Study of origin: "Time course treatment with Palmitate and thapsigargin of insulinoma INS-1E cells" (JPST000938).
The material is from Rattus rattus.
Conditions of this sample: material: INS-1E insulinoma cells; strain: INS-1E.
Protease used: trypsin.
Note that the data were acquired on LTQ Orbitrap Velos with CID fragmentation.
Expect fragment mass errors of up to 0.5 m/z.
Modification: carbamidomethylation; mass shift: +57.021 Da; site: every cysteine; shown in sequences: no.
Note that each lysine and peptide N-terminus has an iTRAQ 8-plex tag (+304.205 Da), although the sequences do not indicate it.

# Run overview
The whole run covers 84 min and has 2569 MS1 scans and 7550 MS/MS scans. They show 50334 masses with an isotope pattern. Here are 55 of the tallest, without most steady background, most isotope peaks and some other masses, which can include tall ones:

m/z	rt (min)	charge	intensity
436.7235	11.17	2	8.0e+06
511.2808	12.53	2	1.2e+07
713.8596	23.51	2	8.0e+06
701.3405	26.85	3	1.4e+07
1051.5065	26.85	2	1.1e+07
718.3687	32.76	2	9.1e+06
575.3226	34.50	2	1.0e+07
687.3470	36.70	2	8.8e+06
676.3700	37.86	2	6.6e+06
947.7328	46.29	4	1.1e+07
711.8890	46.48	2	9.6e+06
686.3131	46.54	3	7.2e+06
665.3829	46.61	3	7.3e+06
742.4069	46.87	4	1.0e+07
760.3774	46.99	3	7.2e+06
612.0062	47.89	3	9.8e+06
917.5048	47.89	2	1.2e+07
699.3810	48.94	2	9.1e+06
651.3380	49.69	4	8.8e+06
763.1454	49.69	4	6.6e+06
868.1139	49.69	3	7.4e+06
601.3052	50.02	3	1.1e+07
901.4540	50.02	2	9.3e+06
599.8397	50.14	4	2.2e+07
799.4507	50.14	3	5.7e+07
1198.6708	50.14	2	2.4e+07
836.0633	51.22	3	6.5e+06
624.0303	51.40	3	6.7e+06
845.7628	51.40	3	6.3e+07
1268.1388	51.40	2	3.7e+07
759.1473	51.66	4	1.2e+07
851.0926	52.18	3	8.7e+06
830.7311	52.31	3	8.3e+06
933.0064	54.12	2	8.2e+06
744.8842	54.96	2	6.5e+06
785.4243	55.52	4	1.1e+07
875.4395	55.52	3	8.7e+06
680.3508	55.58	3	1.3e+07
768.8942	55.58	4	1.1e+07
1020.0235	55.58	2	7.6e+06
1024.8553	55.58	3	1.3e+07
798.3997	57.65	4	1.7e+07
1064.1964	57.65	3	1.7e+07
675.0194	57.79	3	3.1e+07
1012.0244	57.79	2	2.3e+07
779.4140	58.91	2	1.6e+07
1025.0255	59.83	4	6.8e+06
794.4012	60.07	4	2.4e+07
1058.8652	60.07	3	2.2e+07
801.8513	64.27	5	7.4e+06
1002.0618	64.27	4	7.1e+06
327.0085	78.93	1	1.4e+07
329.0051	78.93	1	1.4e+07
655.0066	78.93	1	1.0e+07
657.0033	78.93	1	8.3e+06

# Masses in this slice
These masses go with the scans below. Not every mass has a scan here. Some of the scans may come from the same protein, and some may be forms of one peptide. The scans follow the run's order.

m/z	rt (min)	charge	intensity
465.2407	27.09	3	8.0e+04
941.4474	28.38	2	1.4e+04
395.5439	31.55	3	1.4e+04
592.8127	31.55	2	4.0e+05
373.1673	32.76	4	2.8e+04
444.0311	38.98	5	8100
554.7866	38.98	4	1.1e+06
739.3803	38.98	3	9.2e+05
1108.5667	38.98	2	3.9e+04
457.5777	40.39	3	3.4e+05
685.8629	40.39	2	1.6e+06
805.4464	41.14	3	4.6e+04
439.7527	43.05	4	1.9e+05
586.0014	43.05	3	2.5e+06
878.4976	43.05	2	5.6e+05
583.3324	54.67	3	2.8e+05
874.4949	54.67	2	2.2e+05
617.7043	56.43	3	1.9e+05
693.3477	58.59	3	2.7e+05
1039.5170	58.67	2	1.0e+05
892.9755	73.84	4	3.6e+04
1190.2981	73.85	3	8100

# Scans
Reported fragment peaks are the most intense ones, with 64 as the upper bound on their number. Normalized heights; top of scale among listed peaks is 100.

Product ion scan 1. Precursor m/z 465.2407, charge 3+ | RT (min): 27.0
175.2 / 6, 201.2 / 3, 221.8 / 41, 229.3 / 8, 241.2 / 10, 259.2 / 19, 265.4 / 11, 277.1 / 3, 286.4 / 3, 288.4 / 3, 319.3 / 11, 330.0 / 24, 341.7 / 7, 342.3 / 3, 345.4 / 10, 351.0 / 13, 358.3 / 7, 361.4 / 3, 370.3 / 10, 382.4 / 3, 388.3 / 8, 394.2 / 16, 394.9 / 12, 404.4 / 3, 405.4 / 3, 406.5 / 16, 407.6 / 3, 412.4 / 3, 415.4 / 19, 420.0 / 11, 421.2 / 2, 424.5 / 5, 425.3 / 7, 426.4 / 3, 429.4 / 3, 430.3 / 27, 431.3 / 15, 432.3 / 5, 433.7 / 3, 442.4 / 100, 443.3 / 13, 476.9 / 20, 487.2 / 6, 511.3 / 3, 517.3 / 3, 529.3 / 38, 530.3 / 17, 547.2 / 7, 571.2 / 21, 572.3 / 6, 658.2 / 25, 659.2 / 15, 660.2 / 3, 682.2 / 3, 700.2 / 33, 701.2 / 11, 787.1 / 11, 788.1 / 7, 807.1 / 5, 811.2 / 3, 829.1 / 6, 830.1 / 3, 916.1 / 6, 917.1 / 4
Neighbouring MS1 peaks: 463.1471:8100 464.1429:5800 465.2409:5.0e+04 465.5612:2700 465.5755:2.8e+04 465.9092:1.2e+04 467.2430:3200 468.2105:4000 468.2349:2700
Best match: DGGAASPATEGR picked at isotope +1 (prob. 40%); something unlisted (prob. 60%)
Protein: Cytoplasmic linker associated protein 1 (Clasp1, F1LNQ9, Rattus norvegicus), if the peptide is right
Identified fragments: 175.2 [y1], 394.9 [y8 2+], 430.3 [y9 2+], 487.2 [y11 2+]

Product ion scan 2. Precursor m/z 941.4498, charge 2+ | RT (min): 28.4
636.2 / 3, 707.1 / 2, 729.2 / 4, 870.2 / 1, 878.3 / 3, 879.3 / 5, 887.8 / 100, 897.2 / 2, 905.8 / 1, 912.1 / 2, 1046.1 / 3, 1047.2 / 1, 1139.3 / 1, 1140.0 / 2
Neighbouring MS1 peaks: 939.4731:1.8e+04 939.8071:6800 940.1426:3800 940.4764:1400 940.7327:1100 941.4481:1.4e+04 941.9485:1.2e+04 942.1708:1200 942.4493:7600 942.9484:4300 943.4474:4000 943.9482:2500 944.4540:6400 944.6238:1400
Best match: no reliable match

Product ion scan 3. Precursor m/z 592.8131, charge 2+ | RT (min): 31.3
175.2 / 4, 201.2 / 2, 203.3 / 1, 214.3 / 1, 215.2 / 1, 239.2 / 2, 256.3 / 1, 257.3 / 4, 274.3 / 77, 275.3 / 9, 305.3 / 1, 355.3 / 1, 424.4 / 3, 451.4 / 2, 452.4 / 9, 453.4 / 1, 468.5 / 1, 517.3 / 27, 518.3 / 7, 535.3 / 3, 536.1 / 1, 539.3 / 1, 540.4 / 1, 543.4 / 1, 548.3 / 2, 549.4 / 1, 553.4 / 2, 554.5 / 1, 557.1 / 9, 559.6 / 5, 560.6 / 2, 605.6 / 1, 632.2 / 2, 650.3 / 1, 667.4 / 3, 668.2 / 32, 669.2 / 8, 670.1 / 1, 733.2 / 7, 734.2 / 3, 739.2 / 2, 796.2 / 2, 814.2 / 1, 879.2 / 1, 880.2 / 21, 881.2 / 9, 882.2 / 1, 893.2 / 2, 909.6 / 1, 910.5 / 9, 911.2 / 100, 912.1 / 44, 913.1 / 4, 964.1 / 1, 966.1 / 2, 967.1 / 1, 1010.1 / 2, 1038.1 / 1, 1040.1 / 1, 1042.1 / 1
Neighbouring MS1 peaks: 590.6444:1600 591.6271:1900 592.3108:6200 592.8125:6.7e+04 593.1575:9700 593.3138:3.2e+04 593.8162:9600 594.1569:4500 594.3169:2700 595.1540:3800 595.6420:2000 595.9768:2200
Best match: FTDAGDVR (prob. 99%)
Protein: Sortilin-related VPS10 domain containing receptor 2 (Sorcs2, D3ZW09, Rattus norvegicus)
Identified fragments: 175.2 [y1], 257.3 [y2-NH3], 274.3 [y2], 424.4 [a1], 452.4 [b1], 453.4 [b1 M+1], 517.3 [y5], 518.3 [y5 M+1], 535.3 [b2-H2O], 553.4 [b2], 632.2 [y6], 668.2 [b3], 669.2 [b3 M+1], 733.2 [y7], 734.2 [y7 M+1], 911.2 [b6], 912.1 [b6 M+1]

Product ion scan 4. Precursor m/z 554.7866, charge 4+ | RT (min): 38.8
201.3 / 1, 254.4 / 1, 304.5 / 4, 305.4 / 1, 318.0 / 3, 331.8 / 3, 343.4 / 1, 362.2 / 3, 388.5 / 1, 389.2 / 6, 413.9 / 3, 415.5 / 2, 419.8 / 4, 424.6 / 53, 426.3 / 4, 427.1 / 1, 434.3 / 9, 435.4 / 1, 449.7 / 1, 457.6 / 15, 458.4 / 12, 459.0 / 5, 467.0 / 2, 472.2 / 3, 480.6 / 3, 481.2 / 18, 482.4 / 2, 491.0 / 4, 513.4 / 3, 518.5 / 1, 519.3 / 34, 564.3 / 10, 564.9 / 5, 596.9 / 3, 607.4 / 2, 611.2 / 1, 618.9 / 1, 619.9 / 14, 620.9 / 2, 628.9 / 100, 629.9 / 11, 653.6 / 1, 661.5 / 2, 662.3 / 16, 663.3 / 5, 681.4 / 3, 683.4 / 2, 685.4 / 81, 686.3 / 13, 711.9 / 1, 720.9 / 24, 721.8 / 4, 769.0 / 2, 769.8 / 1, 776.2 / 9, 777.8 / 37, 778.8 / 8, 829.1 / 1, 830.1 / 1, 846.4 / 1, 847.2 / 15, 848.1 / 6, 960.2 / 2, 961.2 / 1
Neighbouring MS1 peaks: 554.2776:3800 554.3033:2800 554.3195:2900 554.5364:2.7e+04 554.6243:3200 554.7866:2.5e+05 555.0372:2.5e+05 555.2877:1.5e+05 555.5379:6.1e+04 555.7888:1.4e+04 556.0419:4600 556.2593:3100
Best match: EDINAIEM(ox)EEDKR (prob. 99%)
Protein: RNA-binding protein 25 (Rbm25, A0A8I6GMR5, Rattus norvegicus)
Identified fragments: 426.3 [y4 2+], 434.3 [b1], 435.4 [b1 M+1], 457.6 [y8 3+], 480.6 [b6 2+], 519.3 [y10 3+], 564.3 [y6 2+], 619.9 [y7-H2O 2+], 628.9 [y7 2+], 662.3 [b3], 663.3 [b3 M+1], 685.4 [y8 2+], 720.9 [y9 2+], 776.2 [b4], 777.8 [y10 2+], 847.2 [b5], 848.1 [b5 M+1]

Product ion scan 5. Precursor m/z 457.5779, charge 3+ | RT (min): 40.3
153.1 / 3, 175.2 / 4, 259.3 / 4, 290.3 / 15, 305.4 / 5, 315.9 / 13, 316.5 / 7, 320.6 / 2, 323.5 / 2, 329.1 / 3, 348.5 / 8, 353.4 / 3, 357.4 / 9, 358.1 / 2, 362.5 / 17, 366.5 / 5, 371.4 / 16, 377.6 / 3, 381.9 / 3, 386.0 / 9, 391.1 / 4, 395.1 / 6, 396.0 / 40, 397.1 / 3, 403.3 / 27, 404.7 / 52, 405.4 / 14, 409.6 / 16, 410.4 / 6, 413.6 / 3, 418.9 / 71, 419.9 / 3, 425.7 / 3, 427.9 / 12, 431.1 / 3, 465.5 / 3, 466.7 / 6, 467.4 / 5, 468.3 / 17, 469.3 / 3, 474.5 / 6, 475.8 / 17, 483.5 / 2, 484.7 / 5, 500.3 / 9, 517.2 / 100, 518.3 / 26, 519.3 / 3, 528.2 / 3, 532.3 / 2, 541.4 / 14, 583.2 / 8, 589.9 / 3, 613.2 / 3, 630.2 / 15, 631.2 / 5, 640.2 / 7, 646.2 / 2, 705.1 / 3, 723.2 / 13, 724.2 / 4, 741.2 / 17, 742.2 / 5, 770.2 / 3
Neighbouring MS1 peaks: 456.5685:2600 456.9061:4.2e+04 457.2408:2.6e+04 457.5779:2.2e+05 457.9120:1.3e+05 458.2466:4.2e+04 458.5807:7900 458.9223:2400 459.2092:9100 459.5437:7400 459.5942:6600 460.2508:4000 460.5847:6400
Best match: YN(deam)GTLNLDR (prob. 98%)
Protein: Fatty acid synthase (Fasn, P12785, Rattus norvegicus)
Identified fragments: 175.2 [y1], 259.3 [y4 2+], 290.3 [y2], 315.9 [y5 2+], 357.4 [y6-H2O 2+], 371.4 [b4 2+], 403.3 [y3], 418.9 [b5-H2O 2+], 427.9 [b5 2+], 468.3 [b1], 469.3 [b1 M+1], 475.8 [b6-H2O 2+], 517.2 [y4], 518.3 [y4 M+1], 541.4 [b7 2+], 583.2 [b2], 630.2 [y5], 631.2 [y5 M+1], 640.2 [b3], 741.2 [b4], 742.2 [b4 M+1]

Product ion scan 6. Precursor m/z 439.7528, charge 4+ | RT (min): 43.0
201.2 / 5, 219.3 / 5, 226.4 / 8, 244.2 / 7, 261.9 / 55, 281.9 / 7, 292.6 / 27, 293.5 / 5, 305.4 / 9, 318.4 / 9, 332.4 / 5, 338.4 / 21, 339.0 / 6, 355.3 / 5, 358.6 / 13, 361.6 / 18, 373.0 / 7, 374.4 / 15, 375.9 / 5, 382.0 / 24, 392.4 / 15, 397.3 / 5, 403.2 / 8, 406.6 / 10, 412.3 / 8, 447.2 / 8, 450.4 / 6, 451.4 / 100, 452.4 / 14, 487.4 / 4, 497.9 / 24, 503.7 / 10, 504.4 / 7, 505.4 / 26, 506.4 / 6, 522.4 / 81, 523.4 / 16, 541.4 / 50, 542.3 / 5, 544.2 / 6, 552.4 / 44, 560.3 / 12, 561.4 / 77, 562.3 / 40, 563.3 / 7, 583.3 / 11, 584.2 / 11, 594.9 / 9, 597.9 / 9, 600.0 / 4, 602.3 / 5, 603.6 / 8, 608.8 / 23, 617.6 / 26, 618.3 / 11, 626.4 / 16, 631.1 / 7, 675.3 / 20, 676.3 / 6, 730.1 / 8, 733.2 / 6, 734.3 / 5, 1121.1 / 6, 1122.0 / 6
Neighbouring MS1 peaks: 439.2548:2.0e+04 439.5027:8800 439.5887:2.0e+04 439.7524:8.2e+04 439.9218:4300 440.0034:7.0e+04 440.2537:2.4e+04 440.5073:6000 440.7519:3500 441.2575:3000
Best match: SLGLSDEDIAK (prob. 99%)
Protein: Leucine--tRNA ligase, cytoplasmic (Lars1, Q5PPJ6, Rattus norvegicus)
Identified fragments: 226.4 [y1 2+], 261.9 [y2 2+], 318.4 [y3 2+], 338.4 [b4 2+], 375.9 [y4 2+], 382.0 [b5 2+], 392.4 [b1], 451.4 [y1], 452.4 [y1 M+1], 487.4 [b2-H2O], 497.9 [y6 2+], 503.7 [b7 2+], 505.4 [b2], 506.4 [b2 M+1], 522.4 [y2], 523.4 [y2 M+1], 541.4 [y7 2+], 552.4 [b8-H2O 2+], 561.4 [b8 2+], 597.9 [y8 2+], 608.8 [b9-H2O 2+], 626.4 [y9 2+], 675.3 [b4], 676.3 [b4 M+1]

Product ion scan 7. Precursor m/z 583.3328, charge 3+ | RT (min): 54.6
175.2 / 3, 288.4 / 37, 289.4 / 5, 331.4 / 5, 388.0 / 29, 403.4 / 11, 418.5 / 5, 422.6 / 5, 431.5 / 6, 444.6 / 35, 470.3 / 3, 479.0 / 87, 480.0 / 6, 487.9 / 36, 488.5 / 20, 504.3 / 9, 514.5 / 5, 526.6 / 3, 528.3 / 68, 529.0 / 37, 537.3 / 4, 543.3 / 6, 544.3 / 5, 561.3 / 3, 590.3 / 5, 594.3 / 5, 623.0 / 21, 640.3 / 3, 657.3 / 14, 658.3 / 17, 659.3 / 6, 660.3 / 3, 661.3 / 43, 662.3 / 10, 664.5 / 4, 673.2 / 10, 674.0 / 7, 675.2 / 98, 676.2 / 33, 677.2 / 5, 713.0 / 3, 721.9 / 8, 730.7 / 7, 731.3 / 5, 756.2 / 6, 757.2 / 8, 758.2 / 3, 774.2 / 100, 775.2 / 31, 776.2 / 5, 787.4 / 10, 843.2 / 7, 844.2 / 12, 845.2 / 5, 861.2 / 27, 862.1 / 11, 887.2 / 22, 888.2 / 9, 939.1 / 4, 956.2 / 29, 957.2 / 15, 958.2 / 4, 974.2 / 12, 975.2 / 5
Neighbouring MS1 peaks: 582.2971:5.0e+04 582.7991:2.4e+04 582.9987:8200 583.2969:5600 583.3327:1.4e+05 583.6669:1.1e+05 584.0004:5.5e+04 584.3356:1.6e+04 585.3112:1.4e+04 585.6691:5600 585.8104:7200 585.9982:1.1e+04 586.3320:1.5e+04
Best match: LGDAILSVNGTDLR (prob. 99%)
Protein: Beta-2-syntrophin (Sntb2, D3ZMX6, Rattus norvegicus)
Identified fragments: 487.9 [b7 2+ or y9 2+], 528.3 [b8-H2O 2+], 537.3 [b8 2+], 561.3 [y5], 594.3 [b9 2+], 623.0 [b10 2+], 658.3 [y6-NH3], 659.3 [y6-NH3 M+1], 661.3 [b4], 662.3 [b4 M+1], 673.2 [b11 2+], 675.2 [y6], 676.2 [y6 M+1], 721.9 [b12-H2O 2+], 730.7 [b12 2+], 757.2 [y7-NH3 or b5-NH3], 774.2 [y7 or b5], 787.4 [b13 2+], 844.2 [y8-NH3], 845.2 [y8-NH3 M+1], 861.2 [y8], 862.1 [y8 M+1], 887.2 [b6], 888.2 [b6 M+1], 956.2 [y9-H2O or b7-H2O], 974.2 [y9 or b7]

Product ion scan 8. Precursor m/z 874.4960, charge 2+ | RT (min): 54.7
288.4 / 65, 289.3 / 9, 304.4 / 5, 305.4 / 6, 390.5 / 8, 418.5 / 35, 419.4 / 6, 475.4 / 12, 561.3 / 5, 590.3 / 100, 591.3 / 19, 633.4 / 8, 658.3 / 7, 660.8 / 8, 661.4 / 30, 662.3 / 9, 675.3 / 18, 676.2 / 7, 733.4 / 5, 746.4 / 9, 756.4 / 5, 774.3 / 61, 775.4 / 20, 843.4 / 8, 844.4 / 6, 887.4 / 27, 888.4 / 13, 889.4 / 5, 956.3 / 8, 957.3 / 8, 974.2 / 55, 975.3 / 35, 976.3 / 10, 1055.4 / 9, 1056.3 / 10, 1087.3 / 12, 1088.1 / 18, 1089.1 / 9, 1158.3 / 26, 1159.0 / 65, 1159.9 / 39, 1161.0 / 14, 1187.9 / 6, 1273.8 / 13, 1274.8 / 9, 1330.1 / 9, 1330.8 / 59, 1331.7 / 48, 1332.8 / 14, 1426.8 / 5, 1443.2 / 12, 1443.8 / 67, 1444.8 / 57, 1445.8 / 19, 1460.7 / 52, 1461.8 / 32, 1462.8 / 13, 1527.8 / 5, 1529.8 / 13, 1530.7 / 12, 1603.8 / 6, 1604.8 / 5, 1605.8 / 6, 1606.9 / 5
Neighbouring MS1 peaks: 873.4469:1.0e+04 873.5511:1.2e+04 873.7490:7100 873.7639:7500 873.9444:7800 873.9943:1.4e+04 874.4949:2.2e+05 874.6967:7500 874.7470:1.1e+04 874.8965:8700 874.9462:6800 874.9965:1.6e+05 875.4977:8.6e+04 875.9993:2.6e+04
The same neutral mass as scan 7, in a different charge state and at about the same time. Recurring here: scan 7's b4, b6, y5 and y6.
Best match: LGDAILSVNGTDLR (prob. 99%)
Protein: Beta-2-syntrophin (Sntb2, D3ZMX6, Rattus norvegicus)
Identified fragments: 288.4 [y2], 390.5 [a1], 418.5 [b1], 419.4 [b1 M+1], 475.4 [b2], 561.3 [y5], 590.3 [b3], 591.3 [b3 M+1], 633.4 [a4], 658.3 [y6-NH3], 661.4 [b4], 662.3 [b4 M+1], 675.3 [y6], 676.2 [y6 M+1], 746.4 [a5], 774.3 [y7 or b5], 843.4 [y8-H2O], 887.4 [b6], 888.4 [b6 M+1], 956.3 [b7-H2O or y9-H2O], 974.2 [y9], 975.3 [y9 M+1], 1055.4 [b8-H2O], 1273.8 [y12], 1274.8 [y12 M+1], 1330.8 [y13], 1331.7 [y13 M+1], 1460.7 [b12], 1461.8 [b12 M+1]

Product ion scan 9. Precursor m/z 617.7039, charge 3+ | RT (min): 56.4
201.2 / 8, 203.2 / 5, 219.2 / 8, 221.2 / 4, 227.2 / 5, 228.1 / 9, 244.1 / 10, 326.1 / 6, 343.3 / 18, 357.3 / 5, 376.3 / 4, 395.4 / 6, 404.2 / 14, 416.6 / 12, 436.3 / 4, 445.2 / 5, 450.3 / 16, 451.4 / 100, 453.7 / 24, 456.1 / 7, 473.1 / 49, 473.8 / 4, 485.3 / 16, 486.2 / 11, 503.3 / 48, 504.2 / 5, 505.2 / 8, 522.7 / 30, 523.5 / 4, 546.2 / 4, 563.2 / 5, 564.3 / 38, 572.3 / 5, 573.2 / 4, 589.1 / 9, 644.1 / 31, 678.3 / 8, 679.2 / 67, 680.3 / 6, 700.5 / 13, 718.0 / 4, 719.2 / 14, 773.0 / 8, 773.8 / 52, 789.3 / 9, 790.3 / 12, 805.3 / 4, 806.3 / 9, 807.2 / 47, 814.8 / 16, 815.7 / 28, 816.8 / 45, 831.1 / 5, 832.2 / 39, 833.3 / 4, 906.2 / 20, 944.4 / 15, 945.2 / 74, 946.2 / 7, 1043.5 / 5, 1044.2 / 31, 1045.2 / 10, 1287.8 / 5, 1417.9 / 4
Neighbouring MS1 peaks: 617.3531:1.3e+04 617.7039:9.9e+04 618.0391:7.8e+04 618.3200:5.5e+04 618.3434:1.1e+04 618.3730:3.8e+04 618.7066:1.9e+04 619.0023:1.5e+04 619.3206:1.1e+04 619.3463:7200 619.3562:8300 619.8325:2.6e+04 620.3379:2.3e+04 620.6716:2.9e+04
Best match: AEVDLIVQDLK (prob. 99%)
Protein: Selenocysteine lyase (Scly, Q68FT9, Rattus norvegicus)
Identified fragments: 404.2 [y4 2+], 416.6 [b5 2+], 451.4 [y1], 453.7 [y5 2+], 473.1 [b6 2+], 505.2 [b2], 522.7 [b7 2+], 546.2 [y2-H2O], 564.3 [y2], 644.1 [b9 2+], 679.2 [y3], 680.3 [y3 M+1], 700.5 [b10 2+], 719.2 [b4], 789.3 [y4-H2O], 790.3 [y4-NH3], 807.2 [y4], 832.2 [b5], 833.3 [b5 M+1], 906.2 [y5], 945.2 [b6], 946.2 [b6 M+1], 1044.2 [b7], 1045.2 [b7 M+1]

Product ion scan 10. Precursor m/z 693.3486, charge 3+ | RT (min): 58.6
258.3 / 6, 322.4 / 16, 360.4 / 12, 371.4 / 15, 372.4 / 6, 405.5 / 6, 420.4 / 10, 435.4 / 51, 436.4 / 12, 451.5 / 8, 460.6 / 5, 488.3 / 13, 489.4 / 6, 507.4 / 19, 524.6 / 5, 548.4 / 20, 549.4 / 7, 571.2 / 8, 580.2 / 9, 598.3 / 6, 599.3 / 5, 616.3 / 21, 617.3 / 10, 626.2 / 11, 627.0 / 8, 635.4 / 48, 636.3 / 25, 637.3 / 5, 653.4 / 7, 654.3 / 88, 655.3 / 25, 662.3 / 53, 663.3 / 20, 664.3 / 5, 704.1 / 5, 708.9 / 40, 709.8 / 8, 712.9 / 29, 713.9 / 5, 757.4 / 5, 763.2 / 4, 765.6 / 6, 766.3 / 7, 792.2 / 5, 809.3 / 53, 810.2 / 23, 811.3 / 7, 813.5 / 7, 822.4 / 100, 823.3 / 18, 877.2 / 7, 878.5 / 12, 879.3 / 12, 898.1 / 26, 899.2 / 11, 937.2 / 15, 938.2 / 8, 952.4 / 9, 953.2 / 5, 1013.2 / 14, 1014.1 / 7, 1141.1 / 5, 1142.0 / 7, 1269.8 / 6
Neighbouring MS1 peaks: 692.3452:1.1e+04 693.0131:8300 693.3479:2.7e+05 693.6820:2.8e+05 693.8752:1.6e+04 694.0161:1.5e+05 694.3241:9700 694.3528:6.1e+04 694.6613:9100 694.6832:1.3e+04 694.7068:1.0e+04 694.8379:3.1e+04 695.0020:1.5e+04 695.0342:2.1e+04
Best match: DSFPFDQQFNILM(ox)R (prob. 99%)
Protein: Cytoplasmic linker associated protein 1 (Clasp1, F1LNQ9, Rattus norvegicus)
Identified fragments: 435.4 [y3], 436.4 [y3 M+1], 507.4 [b6 2+ or b2], 548.4 [y4], 549.4 [y4 M+1], 571.2 [b7 2+], 626.2 [a3 or b8-H2O 2+], 635.4 [b8 2+], 654.3 [b3], 655.3 [b3 M+1], 662.3 [y5], 663.3 [y5 M+1], 708.9 [b9 2+], 712.9 [y11 2+], 809.3 [y6], 810.2 [y6 M+1], 813.5 [b11-H2O 2+], 822.4 [b11 2+], 879.3 [b12 2+], 937.2 [y7], 938.2 [y7 M+1], 952.4 [b13 2+]

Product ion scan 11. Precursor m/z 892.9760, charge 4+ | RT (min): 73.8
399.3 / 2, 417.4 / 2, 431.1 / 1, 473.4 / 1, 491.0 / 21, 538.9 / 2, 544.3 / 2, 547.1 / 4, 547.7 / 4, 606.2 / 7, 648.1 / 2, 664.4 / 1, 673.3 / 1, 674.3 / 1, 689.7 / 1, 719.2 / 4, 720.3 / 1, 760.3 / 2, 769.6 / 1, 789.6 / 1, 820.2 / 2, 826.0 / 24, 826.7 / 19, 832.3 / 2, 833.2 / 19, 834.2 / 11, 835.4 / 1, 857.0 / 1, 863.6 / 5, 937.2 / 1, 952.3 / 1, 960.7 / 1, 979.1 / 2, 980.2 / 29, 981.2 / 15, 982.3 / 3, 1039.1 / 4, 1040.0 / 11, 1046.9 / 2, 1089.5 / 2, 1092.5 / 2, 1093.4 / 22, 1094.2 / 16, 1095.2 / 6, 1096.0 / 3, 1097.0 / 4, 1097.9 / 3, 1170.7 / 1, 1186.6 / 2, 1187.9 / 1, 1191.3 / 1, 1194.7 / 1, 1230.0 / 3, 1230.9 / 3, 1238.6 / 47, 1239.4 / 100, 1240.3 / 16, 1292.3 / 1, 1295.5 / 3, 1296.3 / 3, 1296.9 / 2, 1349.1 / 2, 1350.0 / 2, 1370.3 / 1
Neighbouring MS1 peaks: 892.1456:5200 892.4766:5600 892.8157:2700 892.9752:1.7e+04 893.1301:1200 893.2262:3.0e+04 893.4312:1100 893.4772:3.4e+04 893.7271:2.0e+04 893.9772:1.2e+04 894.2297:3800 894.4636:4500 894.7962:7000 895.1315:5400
Best match: SVDLNFLPSVDPETVLQTGHELLSELQQR (prob. 99%)
Protein: SEC14 domain and spectrin repeat-containing protein 1 (Sestd1, B5DFL9, Rattus norvegicus)
Identified fragments: 491.0 [b2], 544.3 [y4], 547.1 [b7 2+], 606.2 [b3], 719.2 [b4], 720.3 [b4 M+1], 826.7 [y14 2+], 833.2 [b5], 834.2 [b5 M+1], 863.6 [y23 3+], 980.2 [b6], 981.2 [b6 M+1], 1040.0 [y18 2+], 1093.4 [b7], 1094.2 [b7 M+1], 1097.0 [y19 2+], 1238.6 [y22 2+], 1295.5 [y23 2+]

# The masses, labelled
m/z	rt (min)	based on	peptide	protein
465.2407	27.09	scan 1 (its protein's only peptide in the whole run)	DGGAASPATEGR picked at isotope +1 (only a guess)	Clasp1, if the peptide is right (rests on one peptide)
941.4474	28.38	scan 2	not assigned	-
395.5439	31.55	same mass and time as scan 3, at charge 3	FTDAGDVR	Sorcs2
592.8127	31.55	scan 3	FTDAGDVR	Sorcs2
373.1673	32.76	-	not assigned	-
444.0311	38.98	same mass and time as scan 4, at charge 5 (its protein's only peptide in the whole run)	EDINAIEM(ox)EEDKR	Rbm25 (rests on one peptide)
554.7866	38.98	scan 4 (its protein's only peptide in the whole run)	EDINAIEM(ox)EEDKR	Rbm25 (rests on one peptide)
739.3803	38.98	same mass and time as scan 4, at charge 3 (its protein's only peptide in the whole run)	EDINAIEM(ox)EEDKR	Rbm25 (rests on one peptide)
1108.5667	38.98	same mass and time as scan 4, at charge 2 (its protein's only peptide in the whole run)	EDINAIEM(ox)EEDKR	Rbm25 (rests on one peptide)
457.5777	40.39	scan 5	YN(deam)GTLNLDR	Fasn
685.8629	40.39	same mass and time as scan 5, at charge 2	YN(deam)GTLNLDR	Fasn
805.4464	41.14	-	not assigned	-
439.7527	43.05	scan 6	SLGLSDEDIAK	Lars1
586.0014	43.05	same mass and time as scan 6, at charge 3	SLGLSDEDIAK	Lars1
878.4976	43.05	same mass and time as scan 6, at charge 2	SLGLSDEDIAK	Lars1
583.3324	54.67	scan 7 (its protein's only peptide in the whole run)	LGDAILSVNGTDLR	Sntb2 (rests on one peptide)
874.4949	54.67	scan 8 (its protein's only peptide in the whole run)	LGDAILSVNGTDLR	Sntb2 (rests on one peptide)
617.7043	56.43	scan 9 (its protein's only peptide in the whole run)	AEVDLIVQDLK	Scly (rests on one peptide)
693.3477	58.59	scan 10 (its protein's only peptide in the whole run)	DSFPFDQQFNILM(ox)R	Clasp1 (rests on one peptide)
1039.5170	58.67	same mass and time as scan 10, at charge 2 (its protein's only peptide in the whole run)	DSFPFDQQFNILM(ox)R	Clasp1 (rests on one peptide)
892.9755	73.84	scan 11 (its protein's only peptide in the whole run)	SVDLNFLPSVDPETVLQTGHELLSELQQR	Sestd1 (rests on one peptide)
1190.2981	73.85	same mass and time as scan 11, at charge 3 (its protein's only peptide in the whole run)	SVDLNFLPSVDPETVLQTGHELLSELQQR	Sestd1 (rests on one peptide)